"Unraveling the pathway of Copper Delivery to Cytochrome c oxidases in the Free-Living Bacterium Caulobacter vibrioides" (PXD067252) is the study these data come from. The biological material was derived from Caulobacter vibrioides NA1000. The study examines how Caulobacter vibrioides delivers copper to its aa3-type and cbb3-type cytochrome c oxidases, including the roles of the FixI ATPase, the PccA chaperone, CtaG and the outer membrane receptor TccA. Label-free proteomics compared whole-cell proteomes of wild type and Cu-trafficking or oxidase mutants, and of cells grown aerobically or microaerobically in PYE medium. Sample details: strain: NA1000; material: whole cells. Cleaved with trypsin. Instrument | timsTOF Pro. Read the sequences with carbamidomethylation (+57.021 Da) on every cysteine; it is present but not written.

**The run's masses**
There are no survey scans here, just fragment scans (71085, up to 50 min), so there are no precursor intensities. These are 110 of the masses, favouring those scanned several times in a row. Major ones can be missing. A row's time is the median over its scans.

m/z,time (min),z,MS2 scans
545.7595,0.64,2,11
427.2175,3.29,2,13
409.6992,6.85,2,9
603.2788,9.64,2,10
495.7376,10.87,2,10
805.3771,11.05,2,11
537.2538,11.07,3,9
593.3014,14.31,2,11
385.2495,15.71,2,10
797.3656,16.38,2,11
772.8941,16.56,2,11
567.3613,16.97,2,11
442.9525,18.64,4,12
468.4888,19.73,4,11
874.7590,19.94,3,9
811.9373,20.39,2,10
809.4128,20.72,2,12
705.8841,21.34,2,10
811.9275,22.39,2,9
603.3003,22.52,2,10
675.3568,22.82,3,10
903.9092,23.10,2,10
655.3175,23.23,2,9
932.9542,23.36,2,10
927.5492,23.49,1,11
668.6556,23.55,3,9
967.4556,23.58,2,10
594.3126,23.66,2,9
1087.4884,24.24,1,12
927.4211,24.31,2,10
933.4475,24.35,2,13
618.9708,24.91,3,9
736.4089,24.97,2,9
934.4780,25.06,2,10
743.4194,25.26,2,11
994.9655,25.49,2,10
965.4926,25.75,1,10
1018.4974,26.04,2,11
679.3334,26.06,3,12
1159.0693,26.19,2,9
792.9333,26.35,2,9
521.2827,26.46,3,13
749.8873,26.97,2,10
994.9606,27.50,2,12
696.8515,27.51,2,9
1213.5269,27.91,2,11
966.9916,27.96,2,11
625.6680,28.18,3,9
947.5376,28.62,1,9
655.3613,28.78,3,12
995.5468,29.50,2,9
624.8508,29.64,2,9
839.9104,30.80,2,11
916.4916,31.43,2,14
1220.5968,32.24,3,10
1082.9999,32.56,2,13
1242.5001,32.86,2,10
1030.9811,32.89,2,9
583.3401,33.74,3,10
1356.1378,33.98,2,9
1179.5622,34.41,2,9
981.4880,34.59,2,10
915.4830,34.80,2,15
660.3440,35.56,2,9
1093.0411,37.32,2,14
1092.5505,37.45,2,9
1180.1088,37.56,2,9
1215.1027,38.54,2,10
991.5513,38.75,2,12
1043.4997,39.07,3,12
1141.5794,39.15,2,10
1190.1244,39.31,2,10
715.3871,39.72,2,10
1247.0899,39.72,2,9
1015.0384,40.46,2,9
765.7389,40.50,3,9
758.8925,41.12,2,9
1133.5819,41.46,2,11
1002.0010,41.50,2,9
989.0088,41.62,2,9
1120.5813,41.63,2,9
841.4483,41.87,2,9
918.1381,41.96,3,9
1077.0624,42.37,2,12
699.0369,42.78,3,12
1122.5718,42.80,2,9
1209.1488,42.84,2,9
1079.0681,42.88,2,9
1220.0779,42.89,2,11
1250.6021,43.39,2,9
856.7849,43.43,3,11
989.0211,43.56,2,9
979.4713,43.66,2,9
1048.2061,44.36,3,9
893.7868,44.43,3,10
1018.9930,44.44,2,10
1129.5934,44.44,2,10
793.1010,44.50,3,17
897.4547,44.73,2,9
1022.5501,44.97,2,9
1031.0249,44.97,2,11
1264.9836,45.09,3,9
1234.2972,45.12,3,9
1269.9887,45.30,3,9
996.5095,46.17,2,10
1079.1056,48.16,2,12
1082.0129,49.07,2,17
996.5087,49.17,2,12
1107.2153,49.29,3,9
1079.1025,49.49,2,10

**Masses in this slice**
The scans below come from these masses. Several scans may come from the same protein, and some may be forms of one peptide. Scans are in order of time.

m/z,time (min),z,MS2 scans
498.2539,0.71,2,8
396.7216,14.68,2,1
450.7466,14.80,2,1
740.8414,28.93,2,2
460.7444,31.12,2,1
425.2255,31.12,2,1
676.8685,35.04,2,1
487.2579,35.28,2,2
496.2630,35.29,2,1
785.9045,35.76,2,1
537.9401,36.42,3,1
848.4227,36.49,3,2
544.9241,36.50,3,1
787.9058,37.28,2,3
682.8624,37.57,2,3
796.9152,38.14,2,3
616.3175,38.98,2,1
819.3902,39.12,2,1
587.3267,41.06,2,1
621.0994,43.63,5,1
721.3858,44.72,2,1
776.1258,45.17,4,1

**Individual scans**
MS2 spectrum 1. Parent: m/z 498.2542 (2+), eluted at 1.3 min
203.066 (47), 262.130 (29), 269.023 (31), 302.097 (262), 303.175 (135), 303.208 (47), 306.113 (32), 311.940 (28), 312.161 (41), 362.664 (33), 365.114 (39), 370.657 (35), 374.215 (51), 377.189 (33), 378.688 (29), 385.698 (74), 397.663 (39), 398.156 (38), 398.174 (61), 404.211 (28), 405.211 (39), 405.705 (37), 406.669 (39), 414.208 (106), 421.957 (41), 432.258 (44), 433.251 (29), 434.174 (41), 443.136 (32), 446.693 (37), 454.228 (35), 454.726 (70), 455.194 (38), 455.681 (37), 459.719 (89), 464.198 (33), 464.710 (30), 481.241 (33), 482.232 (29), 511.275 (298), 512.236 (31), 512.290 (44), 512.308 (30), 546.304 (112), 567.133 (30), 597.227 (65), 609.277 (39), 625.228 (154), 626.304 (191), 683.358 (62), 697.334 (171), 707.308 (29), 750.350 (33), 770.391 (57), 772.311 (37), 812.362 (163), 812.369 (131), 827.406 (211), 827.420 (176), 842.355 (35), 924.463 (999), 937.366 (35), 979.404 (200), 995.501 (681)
First choice: APGSHNEKR 0.99
From: NAD-specific glutamate dehydrogenase GdhZ (gdhZ, A0A0H3C571)
Fragment ions:
203.066 47 ?
262.130 29 ?
269.023 31 ?
302.097 262 ?
303.175 135 ?
303.208 47 y2
306.113 32 ?
311.940 28 ?
312.161 41 ?
362.664 33 ?
365.114 39 ?
370.657 35 ?
374.215 51 ?
377.189 33 y6-NH3++
378.688 29 ?
385.698 74 y6++
397.663 39 ?
398.156 38 ?
398.174 61 ?
404.211 28 ?
405.211 39 y7-H2O++
405.705 37 ?
406.669 39 ?
414.208 106 y7++
421.957 41 ?
432.258 44 y3
433.251 29 ?
434.174 41 ?
443.136 32 ?
446.693 37 ?
454.228 35 y8-NH3++
454.726 70 ?
455.194 38 ?
455.681 37 ?
459.719 89 ?
464.198 33 ?
464.710 30 ?
481.241 33 ?
482.232 29 ?
511.275 298 ?
512.236 31 ?
512.290 44 ?
512.308 30 ?
546.304 112 y4
567.133 30 ?
597.227 65 ?
609.277 39 ?
625.228 154 ?
626.304 191 ?
683.358 62 y5
697.334 171 ?
707.308 29 ?
750.350 33 ?
770.391 57 y6
772.311 37 ?
812.362 163 ?
812.369 131 ?
827.406 211 y7
827.420 176 ?
842.355 35 ?
924.463 999 y8
937.366 35 ?
979.404 200 ?
995.501 681 precursor

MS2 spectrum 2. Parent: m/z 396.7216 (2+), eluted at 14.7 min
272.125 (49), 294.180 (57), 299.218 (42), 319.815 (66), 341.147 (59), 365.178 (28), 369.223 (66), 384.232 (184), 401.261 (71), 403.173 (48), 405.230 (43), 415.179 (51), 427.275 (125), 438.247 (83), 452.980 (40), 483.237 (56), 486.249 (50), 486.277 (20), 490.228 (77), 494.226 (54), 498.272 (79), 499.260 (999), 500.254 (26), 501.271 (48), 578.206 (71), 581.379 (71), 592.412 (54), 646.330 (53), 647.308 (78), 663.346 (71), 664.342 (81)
First choice: RAVGDFK 0.70
From: NAD-specific glutamate dehydrogenase GdhZ (gdhZ, A0A0H3C571), if the peptide is right
Fragment ions:
272.125 49 VGD internal
294.180 57 y2
299.218 42 a3
319.815 66 ?
341.147 59 ?
365.178 28 ?
369.223 66 ?
384.232 184 b4
401.261 71 ?
403.173 48 ?
405.230 43 ?
415.179 51 ?
427.275 125 ?
438.247 83 ?
452.980 40 ?
483.237 56 ?
486.249 50 ?
486.277 20 ?
490.228 77 ?
494.226 54 ?
498.272 79 ?
499.260 999 b5
500.254 26 ?
501.271 48 ?
578.206 71 ?
581.379 71 ?
592.412 54 ?
646.330 53 b6
647.308 78 ?
663.346 71 ?
664.342 81 ?

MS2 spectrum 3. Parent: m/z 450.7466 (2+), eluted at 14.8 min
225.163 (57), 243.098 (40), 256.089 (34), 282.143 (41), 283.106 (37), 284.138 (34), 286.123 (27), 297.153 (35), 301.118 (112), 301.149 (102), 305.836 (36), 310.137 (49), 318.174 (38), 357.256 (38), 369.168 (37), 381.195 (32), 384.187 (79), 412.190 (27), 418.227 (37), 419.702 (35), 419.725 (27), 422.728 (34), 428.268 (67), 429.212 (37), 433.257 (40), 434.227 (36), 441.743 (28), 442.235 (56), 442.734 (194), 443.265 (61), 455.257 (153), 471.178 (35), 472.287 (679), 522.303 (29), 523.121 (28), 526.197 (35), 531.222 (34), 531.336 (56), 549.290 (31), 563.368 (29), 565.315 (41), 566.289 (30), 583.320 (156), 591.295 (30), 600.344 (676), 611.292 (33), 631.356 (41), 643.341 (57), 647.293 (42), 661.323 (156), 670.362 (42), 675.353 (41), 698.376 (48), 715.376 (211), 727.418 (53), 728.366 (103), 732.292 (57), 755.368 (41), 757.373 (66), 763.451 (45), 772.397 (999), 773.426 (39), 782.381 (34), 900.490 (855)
First choice: KGDQPTVR 0.95
From: NAD-specific glutamate dehydrogenase GdhZ (gdhZ, A0A0H3C571)
Fragment ions:
225.163 57 ?
243.098 40 ?
256.089 34 ?
282.143 41 ?
283.106 37 ?
284.138 34 ?
286.123 27 ?
297.153 35 ?
301.118 112 ?
301.149 102 b3
305.836 36 ?
310.137 49 ?
318.174 38 ?
357.256 38 ?
369.168 37 ?
381.195 32 ?
384.187 79 ?
412.190 27 b4-NH3
418.227 37 ?
419.702 35 ?
419.725 27 ?
422.728 34 ?
428.268 67 ?
429.212 37 b4
433.257 40 ?
434.227 36 ?
441.743 28 precursor-H2O++
442.235 56 precursor-NH3++
442.734 194 ?
443.265 61 ?
455.257 153 y4-NH3
471.178 35 ?
472.287 679 y4
522.303 29 ?
523.121 28 ?
526.197 35 ?
531.222 34 ?
531.336 56 ?
549.290 31 ?
563.368 29 ?
565.315 41 ?
566.289 30 ?
583.320 156 y5-NH3
591.295 30 ?
600.344 676 y5
611.292 33 ?
631.356 41 ?
643.341 57 ?
647.293 42 ?
661.323 156 ?
670.362 42 ?
675.353 41 ?
698.376 48 ?
715.376 211 y6
727.418 53 ?
728.366 103 ?
732.292 57 ?
755.368 41 y7-NH3
757.373 66 ?
763.451 45 ?
772.397 999 y7
773.426 39 ?
782.381 34 ?
900.490 855 precursor

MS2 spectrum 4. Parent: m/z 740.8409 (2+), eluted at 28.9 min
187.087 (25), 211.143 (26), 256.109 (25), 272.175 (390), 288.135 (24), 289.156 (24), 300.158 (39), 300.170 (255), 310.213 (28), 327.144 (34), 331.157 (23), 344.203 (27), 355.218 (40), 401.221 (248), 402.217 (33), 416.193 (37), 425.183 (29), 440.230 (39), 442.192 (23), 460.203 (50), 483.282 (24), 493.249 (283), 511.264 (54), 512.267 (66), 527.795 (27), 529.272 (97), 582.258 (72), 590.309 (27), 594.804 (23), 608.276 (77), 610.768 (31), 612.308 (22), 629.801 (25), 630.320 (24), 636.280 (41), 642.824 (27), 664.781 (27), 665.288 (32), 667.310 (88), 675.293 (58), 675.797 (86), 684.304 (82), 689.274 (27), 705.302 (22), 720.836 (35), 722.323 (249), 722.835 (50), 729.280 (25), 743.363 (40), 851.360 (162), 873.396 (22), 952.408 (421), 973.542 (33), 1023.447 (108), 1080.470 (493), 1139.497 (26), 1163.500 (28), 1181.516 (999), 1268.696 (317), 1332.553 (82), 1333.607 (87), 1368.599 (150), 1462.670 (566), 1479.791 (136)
First choice: IWTGATENDGFNR 0.99
From: NAD-specific glutamate dehydrogenase GdhZ (gdhZ, A0A0H3C571)
Fragment ions:
187.087 25 ?
211.143 26 ?
256.109 25 ?
272.175 390 a2
288.135 24 WT internal
289.156 24 ?
300.158 39 ?
300.170 255 b2
310.213 28 ?
327.144 34 ?
331.157 23 ?
344.203 27 ?
355.218 40 ?
401.221 248 b3
402.217 33 ?
416.193 37 WTGA internal
425.183 29 ?
440.230 39 b4-H2O
442.192 23 ?
460.203 50 ?
483.282 24 ?
493.249 283 y4
511.264 54 b5-H2O
512.267 66 ?
527.795 27 ?
529.272 97 b5
582.258 72 y11-H2O++
590.309 27 ?
594.804 23 ?
608.276 77 y5
610.768 31 ?
612.308 22 b6-H2O
629.801 25 ?
630.320 24 b6
636.280 41 ?
642.824 27 ?
664.781 27 ?
665.288 32 ?
667.310 88 ?
675.293 58 y12-H2O++
675.797 86 y12-NH3++
684.304 82 y12++
689.274 27 ?
705.302 22 y6-NH3
720.836 35 ?
722.323 249 y6
722.835 50 ?
729.280 25 ?
743.363 40 ?
851.360 162 y7
873.396 22 b8
952.408 421 y8
973.542 33 ?
1023.447 108 y9
1080.470 493 y10
1139.497 26 ?
1163.500 28 y11-H2O
1181.516 999 y11
1268.696 317 ?
1332.553 82 ?
1333.607 87 ?
1368.599 150 ?
1462.670 566 ?
1479.791 136 ?

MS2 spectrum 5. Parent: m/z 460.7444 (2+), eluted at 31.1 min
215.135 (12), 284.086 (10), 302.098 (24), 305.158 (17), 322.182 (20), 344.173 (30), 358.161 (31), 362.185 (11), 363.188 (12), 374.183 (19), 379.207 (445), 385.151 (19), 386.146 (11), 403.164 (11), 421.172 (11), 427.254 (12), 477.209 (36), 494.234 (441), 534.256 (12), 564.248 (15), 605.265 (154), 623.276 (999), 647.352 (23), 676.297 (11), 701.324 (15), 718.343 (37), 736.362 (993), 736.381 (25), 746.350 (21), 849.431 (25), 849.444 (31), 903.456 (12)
First choice: ALIEDGFR 0.99
From: NAD-specific glutamate dehydrogenase GdhZ (gdhZ, A0A0H3C571)
Fragment ions:
215.135 12 ?
284.086 10 EDG-H2O internal
302.098 24 EDG internal
305.158 17 y2-NH3
322.182 20 ?
344.173 30 ?
358.161 31 IED internal
362.185 11 y3-NH3
363.188 12 ?
374.183 19 ?
379.207 445 y3
385.151 19 ?
386.146 11 ?
403.164 11 ?
421.172 11 ?
427.254 12 b4
477.209 36 y4-NH3
494.234 441 y4
534.256 12 ?
564.248 15 ?
605.265 154 y5-H2O
623.276 999 y5
647.352 23 ?
676.297 11 ?
701.324 15 ?
718.343 37 y6-H2O
736.362 993 y6
736.381 25 ?
746.350 21 ?
849.431 25 ?
849.444 31 y7
903.456 12 ?

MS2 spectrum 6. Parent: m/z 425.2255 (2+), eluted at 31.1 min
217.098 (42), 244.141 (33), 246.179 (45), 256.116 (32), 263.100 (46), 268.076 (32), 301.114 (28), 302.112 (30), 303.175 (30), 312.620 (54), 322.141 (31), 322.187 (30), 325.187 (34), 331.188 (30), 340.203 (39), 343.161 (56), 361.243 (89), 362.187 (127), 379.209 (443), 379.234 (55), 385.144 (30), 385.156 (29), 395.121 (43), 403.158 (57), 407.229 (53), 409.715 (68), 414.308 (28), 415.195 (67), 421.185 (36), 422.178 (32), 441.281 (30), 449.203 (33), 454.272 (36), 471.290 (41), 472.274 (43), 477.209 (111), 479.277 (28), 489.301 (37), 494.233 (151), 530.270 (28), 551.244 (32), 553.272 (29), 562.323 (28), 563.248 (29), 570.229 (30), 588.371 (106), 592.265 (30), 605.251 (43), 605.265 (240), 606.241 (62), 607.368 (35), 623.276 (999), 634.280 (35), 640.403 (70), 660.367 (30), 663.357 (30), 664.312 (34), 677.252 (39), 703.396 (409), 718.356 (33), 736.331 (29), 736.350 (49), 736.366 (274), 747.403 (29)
Relative to scan 5, the neutral mass is about 71.04 Da lighter. Shared peaks include scan 5's y3, y4, y5 and y6.
First choice: LIEDGFR 0.99
From: NAD-specific glutamate dehydrogenase GdhZ (gdhZ, A0A0H3C571)
Fragment ions:
217.098 42 ?
244.141 33 ?
246.179 45 ?
256.116 32 ?
263.100 46 ?
268.076 32 ?
301.114 28 ?
302.112 30 ?
303.175 30 ?
312.620 54 ?
322.141 31 ?
322.187 30 y2
325.187 34 ?
331.188 30 ?
340.203 39 ?
343.161 56 ?
361.243 89 ?
362.187 127 y3-NH3
379.209 443 y3
379.234 55 ?
385.144 30 ?
385.156 29 ?
395.121 43 ?
403.158 57 ?
407.229 53 ?
409.715 68 ?
414.308 28 ?
415.195 67 ?
421.185 36 ?
422.178 32 ?
441.281 30 ?
449.203 33 ?
454.272 36 ?
471.290 41 ?
472.274 43 ?
477.209 111 y4-NH3
479.277 28 ?
489.301 37 ?
494.233 151 y4
530.270 28 ?
551.244 32 ?
553.272 29 ?
562.323 28 ?
563.248 29 ?
570.229 30 ?
588.371 106 ?
592.265 30 ?
605.251 43 ?
605.265 240 y5-H2O
606.241 62 y5-NH3
607.368 35 ?
623.276 999 y5
634.280 35 ?
640.403 70 ?
660.367 30 ?
663.357 30 ?
664.312 34 ?
677.252 39 ?
703.396 409 ?
718.356 33 y6-H2O
736.331 29 ?
736.350 49 ?
736.366 274 y6
747.403 29 ?

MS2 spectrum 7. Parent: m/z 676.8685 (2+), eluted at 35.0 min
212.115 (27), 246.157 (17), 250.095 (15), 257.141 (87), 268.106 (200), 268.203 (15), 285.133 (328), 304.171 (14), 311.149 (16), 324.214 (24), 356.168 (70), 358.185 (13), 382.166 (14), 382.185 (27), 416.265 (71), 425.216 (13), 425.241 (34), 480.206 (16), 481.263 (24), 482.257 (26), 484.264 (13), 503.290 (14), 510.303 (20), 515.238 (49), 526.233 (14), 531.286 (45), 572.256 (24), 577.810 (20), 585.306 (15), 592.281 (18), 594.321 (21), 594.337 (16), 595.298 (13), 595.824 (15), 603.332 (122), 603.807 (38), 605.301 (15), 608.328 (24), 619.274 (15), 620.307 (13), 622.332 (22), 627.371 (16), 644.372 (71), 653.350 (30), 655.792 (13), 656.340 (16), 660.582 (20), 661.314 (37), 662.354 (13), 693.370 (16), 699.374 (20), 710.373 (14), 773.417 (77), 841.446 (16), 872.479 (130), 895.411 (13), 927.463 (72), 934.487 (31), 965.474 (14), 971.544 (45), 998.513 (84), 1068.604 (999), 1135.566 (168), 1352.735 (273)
First choice: FHPVVEIDGIAR 0.99
From: NAD-specific glutamate dehydrogenase GdhZ (gdhZ, A0A0H3C571)
Fragment ions:
212.115 27 ?
246.157 17 y2
250.095 15 ?
257.141 87 a2
268.106 200 ?
268.203 15 ?
285.133 328 b2
304.171 14 ?
311.149 16 ?
324.214 24 ?
356.168 70 ?
358.185 13 ?
382.166 14 ?
382.185 27 b3
416.265 71 y4
425.216 13 ?
425.241 34 PVVE internal
480.206 16 ?
481.263 24 b4
482.257 26 ?
484.264 13 ?
503.290 14 ?
510.303 20 ?
515.238 49 ?
526.233 14 ?
531.286 45 y5
572.256 24 ?
577.810 20 ?
585.306 15 ?
592.281 18 ?
594.321 21 ?
594.337 16 y11-H2O++
595.298 13 ?
595.824 15 ?
603.332 122 y11++
603.807 38 ?
605.301 15 ?
608.328 24 ?
619.274 15 ?
620.307 13 ?
622.332 22 ?
627.371 16 ?
644.372 71 y6
653.350 30 PVVEID internal
655.792 13 ?
656.340 16 ?
660.582 20 ?
661.314 37 ?
662.354 13 ?
693.370 16 ?
699.374 20 ?
710.373 14 ?
773.417 77 y7
841.446 16 ?
872.479 130 y8
895.411 13 ?
927.463 72 ?
934.487 31 ?
965.474 14 ?
971.544 45 y9
998.513 84 ?
1068.604 999 y10
1135.566 168 ?
1352.735 273 precursor

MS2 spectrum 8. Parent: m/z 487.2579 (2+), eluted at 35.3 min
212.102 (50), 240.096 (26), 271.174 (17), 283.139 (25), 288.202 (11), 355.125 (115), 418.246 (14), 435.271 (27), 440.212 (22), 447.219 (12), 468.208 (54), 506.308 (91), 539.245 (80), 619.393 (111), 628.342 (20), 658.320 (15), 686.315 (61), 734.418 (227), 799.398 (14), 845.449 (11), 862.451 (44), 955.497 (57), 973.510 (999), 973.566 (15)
First choice: QE[Dehydrated]DLAFLR 0.90
From: NAD-specific glutamate dehydrogenase GdhZ (gdhZ, A0A0H3C571)
Fragment ions:
212.102 50 a2
240.096 26 b2
271.174 17 y2-NH3
283.139 25 ?
288.202 11 y2
355.125 115 b3
418.246 14 y3-NH3
435.271 27 y3
440.212 22 a4
447.219 12 ?
468.208 54 b4
506.308 91 y4
539.245 80 b5
619.393 111 y5
628.342 20 ?
658.320 15 a6
686.315 61 b6
734.418 227 y6
799.398 14 b7
845.449 11 y7
862.451 44 ?
955.497 57 ?
973.510 999 precursor
973.566 15 ?

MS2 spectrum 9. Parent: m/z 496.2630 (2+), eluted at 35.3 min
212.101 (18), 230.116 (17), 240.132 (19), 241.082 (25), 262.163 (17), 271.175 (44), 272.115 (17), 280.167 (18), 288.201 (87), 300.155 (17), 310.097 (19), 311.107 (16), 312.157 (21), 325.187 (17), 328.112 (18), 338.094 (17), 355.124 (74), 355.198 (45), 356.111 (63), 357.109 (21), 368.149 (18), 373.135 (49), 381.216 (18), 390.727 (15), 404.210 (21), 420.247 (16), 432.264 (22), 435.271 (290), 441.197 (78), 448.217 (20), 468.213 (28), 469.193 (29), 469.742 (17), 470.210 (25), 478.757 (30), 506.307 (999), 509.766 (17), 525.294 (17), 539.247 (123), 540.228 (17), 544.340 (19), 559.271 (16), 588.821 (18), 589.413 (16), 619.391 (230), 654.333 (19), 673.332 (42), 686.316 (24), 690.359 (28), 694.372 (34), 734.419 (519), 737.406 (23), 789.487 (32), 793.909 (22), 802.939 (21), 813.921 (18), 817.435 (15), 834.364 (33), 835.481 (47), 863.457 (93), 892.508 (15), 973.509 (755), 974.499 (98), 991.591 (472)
Compared with scan 8, this peptide measures about 18.01 Da heavier. The peaks in common include scan 8's y2, y3, y4, y5 and y6. Moved by the same mass: that scan's b3 to 373.135, y7 to 863.457.
First choice: QEDLAFLR 0.99
From: NAD-specific glutamate dehydrogenase GdhZ (gdhZ, A0A0H3C571)
Fragment ions:
212.101 18 ?
230.116 17 a2
240.132 19 ?
241.082 25 b2-NH3
262.163 17 ?
271.175 44 y2-NH3
272.115 17 ?
280.167 18 ?
288.201 87 y2
300.155 17 DLA internal
310.097 19 ?
311.107 16 ?
312.157 21 ?
325.187 17 ?
328.112 18 ?
338.094 17 ?
355.124 74 b3-H2O
355.198 45 ?
356.111 63 b3-NH3
357.109 21 ?
368.149 18 ?
373.135 49 b3
381.216 18 ?
390.727 15 ?
404.210 21 ?
420.247 16 ?
432.264 22 ?
435.271 290 y3
441.197 78 ?
448.217 20 ?
468.213 28 b4-H2O
469.193 29 b4-NH3
469.742 17 ?
470.210 25 ?
478.757 30 ?
506.307 999 y4
509.766 17 ?
525.294 17 ?
539.247 123 b5-H2O
540.228 17 b5-NH3
544.340 19 ?
559.271 16 ?
588.821 18 ?
589.413 16 ?
619.391 230 y5
654.333 19 ?
673.332 42 ?
686.316 24 b6-H2O
690.359 28 ?
694.372 34 ?
734.419 519 y6
737.406 23 ?
789.487 32 ?
793.909 22 ?
802.939 21 ?
813.921 18 ?
817.435 15 ?
834.364 33 ?
835.481 47 ?
863.457 93 y7
892.508 15 ?
973.509 755 ?
974.499 98 ?
991.591 472 ?

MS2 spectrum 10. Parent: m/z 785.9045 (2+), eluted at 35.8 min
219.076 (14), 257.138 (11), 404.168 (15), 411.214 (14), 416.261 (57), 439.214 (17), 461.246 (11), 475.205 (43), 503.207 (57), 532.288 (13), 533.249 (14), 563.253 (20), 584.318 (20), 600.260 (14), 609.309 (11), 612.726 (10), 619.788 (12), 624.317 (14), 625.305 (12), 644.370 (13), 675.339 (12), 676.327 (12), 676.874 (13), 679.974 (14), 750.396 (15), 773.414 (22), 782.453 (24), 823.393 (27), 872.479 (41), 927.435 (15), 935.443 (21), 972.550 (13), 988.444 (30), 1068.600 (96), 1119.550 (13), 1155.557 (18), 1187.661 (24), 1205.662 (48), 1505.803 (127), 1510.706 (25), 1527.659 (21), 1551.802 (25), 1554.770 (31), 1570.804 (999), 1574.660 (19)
Compared with scan 7, this peptide measures about 218.07 Da heavier. The peaks in common include scan 7's y4, y6, y7, y8 and y10. Moved by the same mass: that scan's b2 to 503.207 (b4 here), b3 to 600.260 (b5 here).
First choice: AM[Oxidation]FHPVVEIDGIAR 0.99
From: NAD-specific glutamate dehydrogenase GdhZ (gdhZ, A0A0H3C571)
Fragment ions:
219.076 14 b2
257.138 11 ?
404.168 15 ?
411.214 14 ?
416.261 57 y4
439.214 17 ?
461.246 11 ?
475.205 43 ?
503.207 57 b4
532.288 13 ?
533.249 14 ?
563.253 20 ?
584.318 20 ?
600.260 14 b5
609.309 11 ?
612.726 10 ?
619.788 12 ?
624.317 14 ?
625.305 12 ?
644.370 13 y6
675.339 12 ?
676.327 12 ?
676.874 13 y12++
679.974 14 ?
750.396 15 y13++
773.414 22 y7
782.453 24 ?
823.393 27 ?
872.479 41 y8
927.435 15 b8
935.443 21 ?
972.550 13 ?
988.444 30 ?
1068.600 96 y10
1119.550 13 ?
1155.557 18 b10
1187.661 24 y11-H2O
1205.662 48 y11
1505.803 127 ?
1510.706 25 ?
1527.659 21 ?
1551.802 25 ?
1554.770 31 ?
1570.804 999 precursor
1574.660 19 ?

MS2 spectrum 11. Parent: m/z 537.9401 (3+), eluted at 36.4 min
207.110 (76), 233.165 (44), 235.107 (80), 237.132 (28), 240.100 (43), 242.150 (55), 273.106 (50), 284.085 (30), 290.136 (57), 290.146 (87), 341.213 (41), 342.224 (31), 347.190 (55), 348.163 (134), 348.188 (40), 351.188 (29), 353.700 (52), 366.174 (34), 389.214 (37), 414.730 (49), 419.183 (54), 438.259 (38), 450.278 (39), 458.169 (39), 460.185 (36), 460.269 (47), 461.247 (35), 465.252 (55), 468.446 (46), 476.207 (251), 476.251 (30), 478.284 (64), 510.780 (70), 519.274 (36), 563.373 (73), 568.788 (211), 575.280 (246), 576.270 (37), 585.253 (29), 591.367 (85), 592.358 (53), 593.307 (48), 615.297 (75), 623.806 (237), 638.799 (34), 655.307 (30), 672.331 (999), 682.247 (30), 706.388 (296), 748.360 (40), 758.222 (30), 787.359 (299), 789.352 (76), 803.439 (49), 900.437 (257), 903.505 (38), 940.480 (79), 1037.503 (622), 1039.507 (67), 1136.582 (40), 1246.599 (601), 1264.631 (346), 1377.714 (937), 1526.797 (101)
First choice: SFIQVHLDPVGEDR 0.99
From: NAD-specific glutamate dehydrogenase GdhZ (gdhZ, A0A0H3C571)
Fragment ions:
207.110 76 a2
233.165 44 ?
235.107 80 b2
237.132 28 VH internal
240.100 43 ?
242.150 55 IQ internal
273.106 50 ?
284.085 30 ?
290.136 57 ?
290.146 87 y2
341.213 41 ?
342.224 31 ?
347.190 55 ?
348.163 134 ?
348.188 40 b3
351.188 29 ?
353.700 52 ?
366.174 34 ?
389.214 37 ?
414.730 49 ?
419.183 54 y3
438.259 38 ?
450.278 39 ?
458.169 39 ?
460.185 36 ?
460.269 47 ?
461.247 35 ?
465.252 55 ?
468.446 46 ?
476.207 251 y4
476.251 30 b4
478.284 64 ?
510.780 70 ?
519.274 36 b9++
563.373 73 ?
568.788 211 y10++
575.280 246 y5
576.270 37 ?
585.253 29 ?
591.367 85 ?
592.358 53 ?
593.307 48 ?
615.297 75 ?
623.806 237 y11-H2O++
638.799 34 ?
655.307 30 y6-NH3
672.331 999 y6
682.247 30 ?
706.388 296 ?
748.360 40 ?
758.222 30 ?
787.359 299 y7
789.352 76 ?
803.439 49 ?
900.437 257 y8
903.505 38 ?
940.480 79 b8
1037.503 622 y9
1039.507 67 ?
1136.582 40 y10
1246.599 601 y11-H2O
1264.631 346 y11
1377.714 937 y12
1526.797 101 ?

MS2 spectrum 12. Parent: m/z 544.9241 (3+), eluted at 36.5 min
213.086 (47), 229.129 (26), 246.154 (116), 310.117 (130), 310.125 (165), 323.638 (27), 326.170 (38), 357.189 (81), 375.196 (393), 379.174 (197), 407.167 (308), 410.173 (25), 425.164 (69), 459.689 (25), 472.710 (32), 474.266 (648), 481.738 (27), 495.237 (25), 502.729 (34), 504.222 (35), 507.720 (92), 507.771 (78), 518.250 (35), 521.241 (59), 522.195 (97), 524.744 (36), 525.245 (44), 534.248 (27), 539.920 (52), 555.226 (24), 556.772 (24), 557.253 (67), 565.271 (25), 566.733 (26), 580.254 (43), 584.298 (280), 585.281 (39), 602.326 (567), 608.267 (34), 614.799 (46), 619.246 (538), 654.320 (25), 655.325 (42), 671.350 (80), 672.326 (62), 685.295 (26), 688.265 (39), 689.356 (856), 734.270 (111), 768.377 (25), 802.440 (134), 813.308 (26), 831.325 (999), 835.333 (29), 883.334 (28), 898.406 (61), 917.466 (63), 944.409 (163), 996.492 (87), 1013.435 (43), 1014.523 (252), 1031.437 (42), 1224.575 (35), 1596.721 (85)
First choice: PGDHPDPDLSQVEAR 0.99
From: NAD-specific glutamate dehydrogenase GdhZ (gdhZ, A0A0H3C571)
Fragment ions:
213.086 47 PD internal
229.129 26 y2-NH3
246.154 116 y2
310.117 130 ?
310.125 165 b6++
323.638 27 ?
326.170 38 PDL internal
357.189 81 y3-H2O
375.196 393 y3
379.174 197 a4
407.167 308 b4
410.173 25 ?
425.164 69 PDPD internal
459.689 25 ?
472.710 32 b9++
474.266 648 y4
481.738 27 ?
495.237 25 ?
502.729 34 ?
504.222 35 b5
507.720 92 ?
507.771 78 y9++
518.250 35 ?
521.241 59 ?
522.195 97 ?
524.744 36 ?
525.245 44 ?
534.248 27 ?
539.920 52 ?
555.226 24 ?
556.772 24 y10-NH3++
557.253 67 ?
565.271 25 y10++
566.733 26 ?
580.254 43 b11++
584.298 280 ?
585.281 39 ?
602.326 567 y5
608.267 34 ?
614.799 46 ?
619.246 538 b6
654.320 25 ?
655.325 42 ?
671.350 80 y6-H2O
672.326 62 y6-NH3
685.295 26 b13-H2O++
688.265 39 ?
689.356 856 y6
734.270 111 ?
768.377 25 ?
802.440 134 y7
813.308 26 b8-H2O
831.325 999 b8
835.333 29 ?
883.334 28 ?
898.406 61 ?
917.466 63 y8
944.409 163 b9
996.492 87 ?
1013.435 43 b10-H2O
1014.523 252 y9
1031.437 42 b10
1224.575 35 ?
1596.721 85 ?

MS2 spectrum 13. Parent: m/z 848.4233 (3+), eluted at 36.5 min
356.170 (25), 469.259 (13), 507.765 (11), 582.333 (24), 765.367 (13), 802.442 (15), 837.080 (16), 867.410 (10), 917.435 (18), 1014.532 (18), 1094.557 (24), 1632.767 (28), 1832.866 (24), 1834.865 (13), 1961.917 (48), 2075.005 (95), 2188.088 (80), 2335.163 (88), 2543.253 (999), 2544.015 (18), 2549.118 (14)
Against scan 12, this peptide measures about 910.50 Da heavier. Shared peaks include that scan's y7, y9 and y9++. Moved by the same mass, divided by the ion's charge: scan 12's b6++ to 765.367 (b14++ here).
First choice: AHFIIEVTPGDHPDPDLSQVEAR 0.90
From: NAD-specific glutamate dehydrogenase GdhZ (gdhZ, A0A0H3C571)
Fragment ions:
356.170 25 b3
469.259 13 b4
507.765 11 y9++
582.333 24 b5
765.367 13 b14++
802.442 15 y7
837.080 16 ?
867.410 10 y16++
917.435 18 ?
1014.532 18 y9
1094.557 24 y20++
1632.767 28 y15
1832.866 24 y17
1834.865 13 ?
1961.917 48 y18
2075.005 95 y19
2188.088 80 y20
2335.163 88 y21
2543.253 999 precursor
2544.015 18 ?
2549.118 14 ?

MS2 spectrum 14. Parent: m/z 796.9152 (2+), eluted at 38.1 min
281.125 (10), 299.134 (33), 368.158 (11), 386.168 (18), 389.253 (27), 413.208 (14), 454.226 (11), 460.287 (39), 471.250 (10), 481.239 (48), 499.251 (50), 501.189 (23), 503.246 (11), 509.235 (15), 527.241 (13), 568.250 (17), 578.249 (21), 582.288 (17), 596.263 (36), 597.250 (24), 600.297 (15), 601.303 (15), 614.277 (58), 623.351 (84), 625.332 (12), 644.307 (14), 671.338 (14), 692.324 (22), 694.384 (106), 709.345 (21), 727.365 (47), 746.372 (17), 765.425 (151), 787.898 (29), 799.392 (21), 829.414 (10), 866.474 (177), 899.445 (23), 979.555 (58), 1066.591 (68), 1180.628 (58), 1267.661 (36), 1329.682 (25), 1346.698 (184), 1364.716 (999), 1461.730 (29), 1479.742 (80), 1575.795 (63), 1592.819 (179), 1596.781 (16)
First choice: IDPSNSLTAAYALTR 0.99
From: NAD-specific glutamate dehydrogenase GdhZ (gdhZ, A0A0H3C571)
Fragment ions:
281.125 10 PSN-H2O internal
299.134 33 PSN internal
368.158 11 ?
386.168 18 PSNS internal
389.253 27 y3
413.208 14 ?
454.226 11 ?
460.287 39 y4
471.250 10 ?
481.239 48 ?
499.251 50 a5
501.189 23 ?
503.246 11 ?
509.235 15 b5-H2O
527.241 13 b5
568.250 17 ?
578.249 21 ?
582.288 17 ?
596.263 36 b6-H2O
597.250 24 b6-NH3
600.297 15 PSNSLT internal
601.303 15 ?
614.277 58 b6
623.351 84 y5
625.332 12 y12-H2O++
644.307 14 ?
671.338 14 ?
692.324 22 ?
694.384 106 y6
709.345 21 b7-H2O
727.365 47 b7
746.372 17 ?
765.425 151 y7
787.898 29 ?
799.392 21 ?
829.414 10 ?
866.474 177 y8
899.445 23 b9
979.555 58 y9
1066.591 68 y10
1180.628 58 y11
1267.661 36 y12
1329.682 25 ?
1346.698 184 y13-H2O
1364.716 999 y13
1461.730 29 y14-H2O
1479.742 80 y14
1575.795 63 ?
1592.819 179 precursor
1596.781 16 ?

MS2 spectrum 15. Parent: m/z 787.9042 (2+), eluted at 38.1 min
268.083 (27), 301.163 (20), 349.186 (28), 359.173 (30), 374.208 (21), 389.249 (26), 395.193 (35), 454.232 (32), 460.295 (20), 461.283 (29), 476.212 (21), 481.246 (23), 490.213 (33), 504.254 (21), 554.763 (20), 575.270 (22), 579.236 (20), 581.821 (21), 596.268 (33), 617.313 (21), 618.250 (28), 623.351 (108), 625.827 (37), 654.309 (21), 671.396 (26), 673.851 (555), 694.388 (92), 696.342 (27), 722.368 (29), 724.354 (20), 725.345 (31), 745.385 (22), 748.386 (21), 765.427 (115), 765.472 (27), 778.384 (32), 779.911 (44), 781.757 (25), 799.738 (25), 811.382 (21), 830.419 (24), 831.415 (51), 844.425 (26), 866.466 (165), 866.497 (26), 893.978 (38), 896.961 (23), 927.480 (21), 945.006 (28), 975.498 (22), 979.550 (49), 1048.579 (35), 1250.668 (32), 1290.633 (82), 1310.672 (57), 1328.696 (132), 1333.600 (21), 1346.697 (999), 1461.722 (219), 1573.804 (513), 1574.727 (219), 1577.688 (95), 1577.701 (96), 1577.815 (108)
Against scan 14, the neutral mass is about 18.02 Da lighter. The peaks in common include scan 14's y3, y4, y5, y6, y7, y8 and y9. Moved by the same mass: scan 14's b6 to 596.268, y10 to 1048.579, y13 to 1346.697, y14 to 1461.722.
First choice: IDPSNS[Dehydrated]LTAAYALTR 0.70 or IDPS[Dehydrated]NSLTAAYALTR 0.15
Localization is not certain.
From: NAD-specific glutamate dehydrogenase GdhZ (gdhZ, A0A0H3C571)
Fragment ions for the leading candidate:
268.083 27 ?
301.163 20 ?
349.186 28 ?
359.173 30 ?
374.208 21 y7-H2O++
389.249 26 y3
395.193 35 b4-H2O
454.232 32 ?
460.295 20 y4
461.283 29 ?
476.212 21 ?
481.246 23 ?
490.213 33 ?
504.254 21 ?
554.763 20 ?
575.270 22 ?
579.236 20 b6-NH3
581.821 21 y11++
596.268 33 b6
617.313 21 ?
618.250 28 ?
623.351 108 y5
625.827 37 ?
654.309 21 ?
671.396 26 ?
673.851 555 y13++
694.388 92 y6
696.342 27 ?
722.368 29 y14-H2O++
724.354 20 ?
725.345 31 ?
745.385 22 ?
748.386 21 y7-NH3
765.427 115 y7
765.472 27 ?
778.384 32 ?
779.911 44 ?
781.757 25 ?
799.738 25 ?
811.382 21 ?
830.419 24 ?
831.415 51 ?
844.425 26 ?
866.466 165 y8
866.497 26 ?
893.978 38 ?
896.961 23 ?
927.480 21 ?
945.006 28 ?
975.498 22 ?
979.550 49 y9
1048.579 35 y10
1250.668 32 ?
1290.633 82 ?
1310.672 57 ?
1328.696 132 y13-H2O
1333.600 21 ?
1346.697 999 y13
1461.722 219 y14
1573.804 513 ?
1574.727 219 ?
1577.688 95 ?
1577.701 96 ?
1577.815 108 ?

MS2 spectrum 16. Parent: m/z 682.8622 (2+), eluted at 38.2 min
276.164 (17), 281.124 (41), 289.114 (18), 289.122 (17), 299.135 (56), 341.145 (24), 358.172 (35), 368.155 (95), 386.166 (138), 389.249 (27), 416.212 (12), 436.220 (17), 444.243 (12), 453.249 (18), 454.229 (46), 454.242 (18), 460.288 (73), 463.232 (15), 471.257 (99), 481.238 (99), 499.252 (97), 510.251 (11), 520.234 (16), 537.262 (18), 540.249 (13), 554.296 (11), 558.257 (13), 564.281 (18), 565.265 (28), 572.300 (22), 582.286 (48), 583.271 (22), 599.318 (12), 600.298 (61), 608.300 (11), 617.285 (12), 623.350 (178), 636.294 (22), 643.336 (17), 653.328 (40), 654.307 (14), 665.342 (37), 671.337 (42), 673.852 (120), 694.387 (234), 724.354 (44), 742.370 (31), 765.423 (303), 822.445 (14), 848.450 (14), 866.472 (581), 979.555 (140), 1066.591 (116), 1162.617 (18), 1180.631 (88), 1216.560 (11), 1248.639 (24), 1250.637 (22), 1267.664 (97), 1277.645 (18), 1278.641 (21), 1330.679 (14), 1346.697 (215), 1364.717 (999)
Compared with scan 14, the neutral mass is about 228.11 Da lighter. The peaks in common include scan 14's y5, y6, y7, y8, y9, y10, y11 and y12. Moved by the same mass: scan 14's b5 to 299.135 (b3 here), b6 to 386.166 (b4 here), b7 to 499.252 (b5 here), b9 to 671.337 (b7 here).
First choice: PSNSLTAAYALTR 0.99
From: NAD-specific glutamate dehydrogenase GdhZ (gdhZ, A0A0H3C571)
Fragment ions:
276.164 17 y2
281.124 41 b3-H2O
289.114 18 SNS internal
289.122 17 ?
299.135 56 b3
341.145 24 ?
358.172 35 a4
368.155 95 b4-H2O
386.166 138 b4
389.249 27 y3
416.212 12 NSLT internal
436.220 17 ?
444.243 12 ?
453.249 18 ?
454.229 46 ?
454.242 18 ?
460.288 73 y4
463.232 15 ?
471.257 99 a5
481.238 99 b5-H2O
499.252 97 b5
510.251 11 ?
520.234 16 ?
537.262 18 ?
540.249 13 ?
554.296 11 ?
558.257 13 ?
564.281 18 ?
565.265 28 ?
572.300 22 a6
582.286 48 b6-H2O
583.271 22 b6-NH3
599.318 12 ?
600.298 61 b6
608.300 11 ?
617.285 12 ?
623.350 178 y5
636.294 22 ?
643.336 17 a7
653.328 40 b7-H2O
654.307 14 b7-NH3
665.342 37 ?
671.337 42 b7
673.852 120 precursor-H2O++
694.387 234 y6
724.354 44 ?
742.370 31 b8
765.423 303 y7
822.445 14 ?
848.450 14 ?
866.472 581 y8
979.555 140 y9
1066.591 116 y10
1162.617 18 y11-H2O
1180.631 88 y11
1216.560 11 ?
1248.639 24 ?
1250.637 22 y12-NH3
1267.664 97 y12
1277.645 18 ?
1278.641 21 ?
1330.679 14 ?
1346.697 215 ?
1364.717 999 precursor

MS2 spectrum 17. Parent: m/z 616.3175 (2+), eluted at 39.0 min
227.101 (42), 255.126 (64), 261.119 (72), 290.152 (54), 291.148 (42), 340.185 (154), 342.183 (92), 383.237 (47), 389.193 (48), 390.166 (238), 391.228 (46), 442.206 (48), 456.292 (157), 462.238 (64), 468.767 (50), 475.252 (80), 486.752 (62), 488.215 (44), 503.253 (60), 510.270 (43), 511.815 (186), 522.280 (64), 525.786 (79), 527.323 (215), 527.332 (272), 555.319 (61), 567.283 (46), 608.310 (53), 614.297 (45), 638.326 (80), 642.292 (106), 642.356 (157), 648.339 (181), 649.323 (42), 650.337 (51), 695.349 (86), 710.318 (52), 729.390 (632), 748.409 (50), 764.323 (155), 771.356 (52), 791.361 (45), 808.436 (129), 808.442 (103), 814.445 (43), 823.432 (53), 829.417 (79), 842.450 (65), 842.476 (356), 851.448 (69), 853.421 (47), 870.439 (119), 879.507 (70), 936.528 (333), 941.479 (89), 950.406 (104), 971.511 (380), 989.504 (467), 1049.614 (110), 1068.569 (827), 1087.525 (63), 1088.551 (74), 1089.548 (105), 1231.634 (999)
First choice: YPEISDAPLAR 0.99
From: NAD-specific glutamate dehydrogenase GdhZ (gdhZ, A0A0H3C571)
Fragment ions:
227.101 42 ?
255.126 64 ?
261.119 72 b2
290.152 54 ?
291.148 42 ?
340.185 154 PEI internal
342.183 92 ?
383.237 47 ?
389.193 48 ?
390.166 238 b3
391.228 46 ?
442.206 48 ?
456.292 157 y4
462.238 64 ?
468.767 50 ?
475.252 80 a4
486.752 62 ?
488.215 44 ?
503.253 60 b4
510.270 43 ?
511.815 186 ?
522.280 64 ?
525.786 79 y10-H2O++
527.323 215 ?
527.332 272 y5
555.319 61 ?
567.283 46 ?
608.310 53 ?
614.297 45 ?
638.326 80 ?
642.292 106 ?
642.356 157 y6
648.339 181 ?
649.323 42 ?
650.337 51 ?
695.349 86 ?
710.318 52 ?
729.390 632 y7
748.409 50 ?
764.323 155 ?
771.356 52 ?
791.361 45 ?
808.436 129 ?
808.442 103 ?
814.445 43 ?
823.432 53 ?
829.417 79 ?
842.450 65 ?
842.476 356 y8
851.448 69 ?
853.421 47 ?
870.439 119 ?
879.507 70 ?
936.528 333 ?
941.479 89 ?
950.406 104 ?
971.511 380 y9
989.504 467 ?
1049.614 110 ?
1068.569 827 y10
1087.525 63 ?
1088.551 74 ?
1089.548 105 ?
1231.634 999 precursor

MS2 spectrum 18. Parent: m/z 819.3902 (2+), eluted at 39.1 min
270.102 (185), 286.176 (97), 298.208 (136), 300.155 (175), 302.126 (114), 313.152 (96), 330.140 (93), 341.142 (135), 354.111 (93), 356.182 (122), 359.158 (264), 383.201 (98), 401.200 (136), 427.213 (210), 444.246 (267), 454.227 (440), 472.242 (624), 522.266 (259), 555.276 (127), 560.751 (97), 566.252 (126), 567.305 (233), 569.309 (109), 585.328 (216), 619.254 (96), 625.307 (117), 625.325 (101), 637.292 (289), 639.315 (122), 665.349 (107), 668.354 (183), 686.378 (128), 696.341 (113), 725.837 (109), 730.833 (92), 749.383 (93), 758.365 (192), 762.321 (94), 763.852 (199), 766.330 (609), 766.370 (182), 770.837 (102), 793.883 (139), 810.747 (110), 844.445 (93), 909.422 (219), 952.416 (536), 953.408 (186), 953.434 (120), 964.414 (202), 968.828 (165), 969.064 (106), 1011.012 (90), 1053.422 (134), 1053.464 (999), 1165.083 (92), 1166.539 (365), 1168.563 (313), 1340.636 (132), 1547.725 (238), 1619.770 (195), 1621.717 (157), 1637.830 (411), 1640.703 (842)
First choice: IADTALTWEDRFEA 0.99
From: NAD-specific glutamate dehydrogenase GdhZ (gdhZ, A0A0H3C571)
Fragment ions:
270.102 185 ?
286.176 97 TAL internal
298.208 136 ?
300.155 175 b3
302.126 114 ?
313.152 96 ?
330.140 93 ?
341.142 135 ?
354.111 93 ?
356.182 122 ?
359.158 264 ADTA internal
383.201 98 ?
401.200 136 b4
427.213 210 ?
444.246 267 a5
454.227 440 b5-H2O
472.242 624 b5
522.266 259 y4
555.276 127 ?
560.751 97 ?
566.252 126 ?
567.305 233 b6-H2O
569.309 109 ?
585.328 216 b6
619.254 96 ?
625.307 117 ?
625.325 101 ?
637.292 289 y5
639.315 122 ?
665.349 107 ?
668.354 183 b7-H2O
686.378 128 b7
696.341 113 ?
725.837 109 ?
730.833 92 ?
749.383 93 ?
758.365 192 ?
762.321 94 ?
763.852 199 ?
766.330 609 y6
766.370 182 b13-NH3++
770.837 102 ?
793.883 139 ?
810.747 110 ?
844.445 93 ?
909.422 219 ?
952.416 536 y7
953.408 186 ?
953.434 120 ?
964.414 202 ?
968.828 165 ?
969.064 106 ?
1011.012 90 ?
1053.422 134 ?
1053.464 999 y8
1165.083 92 ?
1166.539 365 y9
1168.563 313 ?
1340.636 132 ?
1547.725 238 ?
1619.770 195 ?
1621.717 157 ?
1637.830 411 ?
1640.703 842 ?

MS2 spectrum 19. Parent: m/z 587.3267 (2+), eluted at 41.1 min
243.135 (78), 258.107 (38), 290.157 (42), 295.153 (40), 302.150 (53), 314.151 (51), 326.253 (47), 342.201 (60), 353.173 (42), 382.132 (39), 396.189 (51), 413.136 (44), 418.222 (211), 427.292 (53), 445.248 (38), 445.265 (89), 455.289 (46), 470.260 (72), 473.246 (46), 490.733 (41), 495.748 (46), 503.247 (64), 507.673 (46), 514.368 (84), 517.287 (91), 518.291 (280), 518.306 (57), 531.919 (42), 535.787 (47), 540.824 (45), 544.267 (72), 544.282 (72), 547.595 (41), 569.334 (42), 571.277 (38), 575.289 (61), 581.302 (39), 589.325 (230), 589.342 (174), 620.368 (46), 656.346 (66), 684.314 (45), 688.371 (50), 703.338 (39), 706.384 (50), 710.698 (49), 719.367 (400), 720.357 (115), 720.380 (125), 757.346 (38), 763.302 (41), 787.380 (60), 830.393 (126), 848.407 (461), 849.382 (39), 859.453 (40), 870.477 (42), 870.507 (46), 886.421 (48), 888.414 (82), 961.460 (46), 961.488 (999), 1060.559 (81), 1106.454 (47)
First choice: IVLEMAVGWR 0.99
From: NAD-specific glutamate dehydrogenase GdhZ (gdhZ, A0A0H3C571)
Fragment ions:
243.135 78 LE internal
258.107 38 ?
290.157 42 ?
295.153 40 ?
302.150 53 MAV internal
314.151 51 ?
326.253 47 ?
342.201 60 VLE internal
353.173 42 ?
382.132 39 ?
396.189 51 ?
413.136 44 ?
418.222 211 y3
427.292 53 a4
445.248 38 ?
445.265 89 ?
455.289 46 b4
470.260 72 ?
473.246 46 VLEM internal
490.733 41 ?
495.748 46 ?
503.247 64 ?
507.673 46 ?
514.368 84 ?
517.287 91 y4
518.291 280 ?
518.306 57 ?
531.919 42 ?
535.787 47 ?
540.824 45 ?
544.267 72 ?
544.282 72 ?
547.595 41 ?
569.334 42 ?
571.277 38 ?
575.289 61 ?
581.302 39 ?
589.325 230 ?
589.342 174 ?
620.368 46 ?
656.346 66 ?
684.314 45 ?
688.371 50 ?
703.338 39 ?
706.384 50 ?
710.698 49 ?
719.367 400 y6
720.357 115 ?
720.380 125 ?
757.346 38 ?
763.302 41 ?
787.380 60 ?
830.393 126 y7-H2O
848.407 461 y7
849.382 39 ?
859.453 40 ?
870.477 42 ?
870.507 46 ?
886.421 48 ?
888.414 82 ?
961.460 46 ?
961.488 999 y8
1060.559 81 y9
1106.454 47 ?

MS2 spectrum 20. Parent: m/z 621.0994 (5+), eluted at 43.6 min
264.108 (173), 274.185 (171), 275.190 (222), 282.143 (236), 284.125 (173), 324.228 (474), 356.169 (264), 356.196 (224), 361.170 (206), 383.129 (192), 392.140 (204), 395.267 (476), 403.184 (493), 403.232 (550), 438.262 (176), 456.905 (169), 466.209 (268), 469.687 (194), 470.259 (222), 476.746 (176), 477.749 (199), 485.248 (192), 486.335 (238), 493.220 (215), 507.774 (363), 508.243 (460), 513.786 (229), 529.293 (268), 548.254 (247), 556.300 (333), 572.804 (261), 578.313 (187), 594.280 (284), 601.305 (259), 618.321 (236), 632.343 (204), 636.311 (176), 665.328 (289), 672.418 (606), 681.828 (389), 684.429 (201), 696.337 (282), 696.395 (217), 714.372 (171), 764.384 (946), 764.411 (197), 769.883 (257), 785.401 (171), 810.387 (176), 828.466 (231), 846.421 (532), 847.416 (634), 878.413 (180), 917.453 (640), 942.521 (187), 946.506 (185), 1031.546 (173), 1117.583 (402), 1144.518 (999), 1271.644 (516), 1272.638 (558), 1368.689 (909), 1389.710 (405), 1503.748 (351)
First choice: DGPHSVWVHEFVLDDPAGEHIVFDEVR 0.90
From: NAD-specific glutamate dehydrogenase GdhZ (gdhZ, A0A0H3C571)
Fragment ions:
264.108 173 ?
274.185 171 y2
275.190 222 ?
282.143 236 ?
284.125 173 DPA internal
324.228 474 ?
356.169 264 ?
356.196 224 ?
361.170 206 ?
383.129 192 ?
392.140 204 ?
395.267 476 ?
403.184 493 ?
403.232 550 y3
438.262 176 ?
456.905 169 y12+++
466.209 268 ?
469.687 194 ?
470.259 222 ?
476.746 176 ?
477.749 199 ?
485.248 192 ?
486.335 238 ?
493.220 215 ?
507.774 363 y8++
508.243 460 b9++
513.786 229 ?
529.293 268 ?
548.254 247 ?
556.300 333 ?
572.804 261 ?
578.313 187 ?
594.280 284 ?
601.305 259 ?
618.321 236 ?
632.343 204 ?
636.311 176 y11++
665.328 289 y5
672.418 606 ?
681.828 389 ?
684.429 201 ?
696.337 282 y18+++
696.395 217 ?
714.372 171 ?
764.384 946 y6
764.411 197 ?
769.883 257 ?
785.401 171 ?
810.387 176 ?
828.466 231 ?
846.421 532 ?
847.416 634 y15-H2O++
878.413 180 b8
917.453 640 ?
942.521 187 ?
946.506 185 ?
1031.546 173 ?
1117.583 402 ?
1144.518 999 b10
1271.644 516 y11
1272.638 558 y11 M+1
1368.689 909 y12
1389.710 405 ?
1503.748 351 b13

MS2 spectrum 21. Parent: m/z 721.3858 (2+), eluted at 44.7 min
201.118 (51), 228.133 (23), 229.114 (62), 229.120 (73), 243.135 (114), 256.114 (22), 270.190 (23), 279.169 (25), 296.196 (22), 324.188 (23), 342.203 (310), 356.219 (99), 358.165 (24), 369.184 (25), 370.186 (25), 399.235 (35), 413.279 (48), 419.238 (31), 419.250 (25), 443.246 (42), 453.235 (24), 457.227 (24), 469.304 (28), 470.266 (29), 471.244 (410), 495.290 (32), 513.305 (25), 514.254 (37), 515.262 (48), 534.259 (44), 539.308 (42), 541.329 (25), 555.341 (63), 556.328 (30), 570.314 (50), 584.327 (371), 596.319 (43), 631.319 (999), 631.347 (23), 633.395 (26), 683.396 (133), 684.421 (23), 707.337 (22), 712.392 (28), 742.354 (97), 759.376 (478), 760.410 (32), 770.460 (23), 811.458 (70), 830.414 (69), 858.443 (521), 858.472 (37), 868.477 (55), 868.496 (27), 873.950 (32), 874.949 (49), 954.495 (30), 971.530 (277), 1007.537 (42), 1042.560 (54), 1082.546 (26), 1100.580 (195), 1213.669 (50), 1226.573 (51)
First choice: DLLEIVQPDRPF 0.99
From: NAD-specific glutamate dehydrogenase GdhZ (gdhZ, A0A0H3C571)
Fragment ions:
201.118 51 ?
228.133 23 VQ internal
229.114 62 ?
229.120 73 b2
243.135 114 LE internal
256.114 22 ?
270.190 23 ?
279.169 25 ?
296.196 22 ?
324.188 23 b3-H2O
342.203 310 b3
356.219 99 LLE internal
358.165 24 ?
369.184 25 ?
370.186 25 ?
399.235 35 ?
413.279 48 ?
419.238 31 y3
419.250 25 ?
443.246 42 a4
453.235 24 b4-H2O
457.227 24 ?
469.304 28 LLEI internal
470.266 29 ?
471.244 410 b4
495.290 32 ?
513.305 25 ?
514.254 37 ?
515.262 48 ?
534.259 44 y4
539.308 42 ?
541.329 25 ?
555.341 63 ?
556.328 30 ?
570.314 50 ?
584.327 371 b5
596.319 43 ?
631.319 999 y5
631.347 23 ?
633.395 26 ?
683.396 133 b6
684.421 23 ?
707.337 22 ?
712.392 28 precursor-H2O++
742.354 97 y6-NH3
759.376 478 y6
760.410 32 ?
770.460 23 ?
811.458 70 b7
830.414 69 ?
858.443 521 y7
858.472 37 ?
868.477 55 ?
868.496 27 ?
873.950 32 ?
874.949 49 ?
954.495 30 y8-NH3
971.530 277 y8
1007.537 42 ?
1042.560 54 ?
1082.546 26 y9-H2O
1100.580 195 y9
1213.669 50 y10
1226.573 51 ?

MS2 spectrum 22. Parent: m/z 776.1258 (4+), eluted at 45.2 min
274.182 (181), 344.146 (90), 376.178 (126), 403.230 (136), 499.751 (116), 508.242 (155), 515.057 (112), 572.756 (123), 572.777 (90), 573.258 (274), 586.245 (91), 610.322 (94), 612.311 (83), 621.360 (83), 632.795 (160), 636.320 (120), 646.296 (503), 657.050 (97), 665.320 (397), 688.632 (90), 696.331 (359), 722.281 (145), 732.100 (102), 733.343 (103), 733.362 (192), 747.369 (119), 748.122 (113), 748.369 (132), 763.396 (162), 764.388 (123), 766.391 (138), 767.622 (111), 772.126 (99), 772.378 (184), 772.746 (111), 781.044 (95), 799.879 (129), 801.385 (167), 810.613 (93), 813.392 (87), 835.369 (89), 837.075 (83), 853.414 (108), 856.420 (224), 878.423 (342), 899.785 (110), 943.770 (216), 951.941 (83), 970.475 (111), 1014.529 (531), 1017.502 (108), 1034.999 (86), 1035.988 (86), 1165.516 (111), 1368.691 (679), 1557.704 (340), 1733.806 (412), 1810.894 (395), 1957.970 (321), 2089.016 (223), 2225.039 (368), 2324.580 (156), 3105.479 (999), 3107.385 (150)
The same neutral mass as scan 20, at another charge, but 2 min later. The peaks in common include scan 20's b9++, y2, y3, y5, y6, y11++, y12 and y18+++.
First choice: DGPHSVWVHEFVLDDPAGEHIVFDEVR 0.99
From: NAD-specific glutamate dehydrogenase GdhZ (gdhZ, A0A0H3C571)
Fragment ions:
274.182 181 y2
344.146 90 LDD internal
376.178 126 ?
403.230 136 y3
499.751 116 ?
508.242 155 b9++
515.057 112 ?
572.756 123 b10++
572.777 90 ?
573.258 274 ?
586.245 91 ?
610.322 94 ?
612.311 83 ?
621.360 83 ?
632.795 160 ?
636.320 120 y11++
646.296 503 b11++
657.050 97 ?
665.320 397 y5
688.632 90 ?
696.331 359 y18+++
722.281 145 ?
732.100 102 ?
733.343 103 ?
733.362 192 y13-H2O++
747.369 119 y6-NH3
748.122 113 ?
748.369 132 ?
763.396 162 ?
764.388 123 y6
766.391 138 ?
767.622 111 ?
772.126 99 ?
772.378 184 ?
772.746 111 ?
781.044 95 ?
799.879 129 y14++
801.385 167 ?
810.613 93 ?
813.392 87 ?
835.369 89 ?
837.075 83 y21+++
853.414 108 ?
856.420 224 y15++
878.423 342 b8
899.785 110 ?
943.770 216 ?
951.941 83 ?
970.475 111 y17-H2O++
1014.529 531 y8
1017.502 108 ?
1034.999 86 y18-H2O++
1035.988 86 ?
1165.516 111 ?
1368.691 679 y12
1557.704 340 ?
1733.806 412 b15
1810.894 395 y16
1957.970 321 y17
2089.016 223 ?
2225.039 368 b20
2324.580 156 ?
3105.479 999 ?
3107.385 150 ?

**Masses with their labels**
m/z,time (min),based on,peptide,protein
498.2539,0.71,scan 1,APGSHNEKR,gdhZ
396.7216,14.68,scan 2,RAVGDFK (uncertain),"gdhZ, if the peptide is right"
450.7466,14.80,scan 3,KGDQPTVR,gdhZ
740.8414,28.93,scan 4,IWTGATENDGFNR,gdhZ
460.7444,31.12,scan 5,ALIEDGFR,gdhZ
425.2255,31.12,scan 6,LIEDGFR,gdhZ
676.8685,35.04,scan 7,FHPVVEIDGIAR,gdhZ
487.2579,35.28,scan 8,QE[Dehydrated]DLAFLR,gdhZ
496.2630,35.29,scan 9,QEDLAFLR,gdhZ
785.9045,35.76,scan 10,AM[Oxidation]FHPVVEIDGIAR,gdhZ
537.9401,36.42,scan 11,SFIQVHLDPVGEDR,gdhZ
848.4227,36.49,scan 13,AHFIIEVTPGDHPDPDLSQVEAR,gdhZ
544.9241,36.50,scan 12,PGDHPDPDLSQVEAR,gdhZ
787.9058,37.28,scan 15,IDPSNS[Dehydrated]LTAAYALTR (site uncertain),gdhZ
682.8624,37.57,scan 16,PSNSLTAAYALTR,gdhZ
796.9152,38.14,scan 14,IDPSNSLTAAYALTR,gdhZ
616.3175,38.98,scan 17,YPEISDAPLAR,gdhZ
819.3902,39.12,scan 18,IADTALTWEDRFEA,gdhZ
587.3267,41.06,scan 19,IVLEMAVGWR,gdhZ
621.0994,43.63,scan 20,DGPHSVWVHEFVLDDPAGEHIVFDEVR,gdhZ
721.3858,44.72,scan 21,DLLEIVQPDRPF,gdhZ
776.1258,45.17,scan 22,DGPHSVWVHEFVLDDPAGEHIVFDEVR,gdhZ

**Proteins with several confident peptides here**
- Scans 1, 3, 4, 5, 6, 7, 8, 9, 10, 11, 12, 13, 14, 15, 16, 17, 18, 19, 20, 21 and 22: 18 peptides of NAD-specific glutamate dehydrogenase GdhZ (gdhZ, A0A0H3C571). These scans cover residues 6-20, 70-77, 89-100, 118-145, 194-201, 343-351, 436-483, 577-584, 591-617 and 627-649 of its 1607 residues. Scan 2 may belong here too.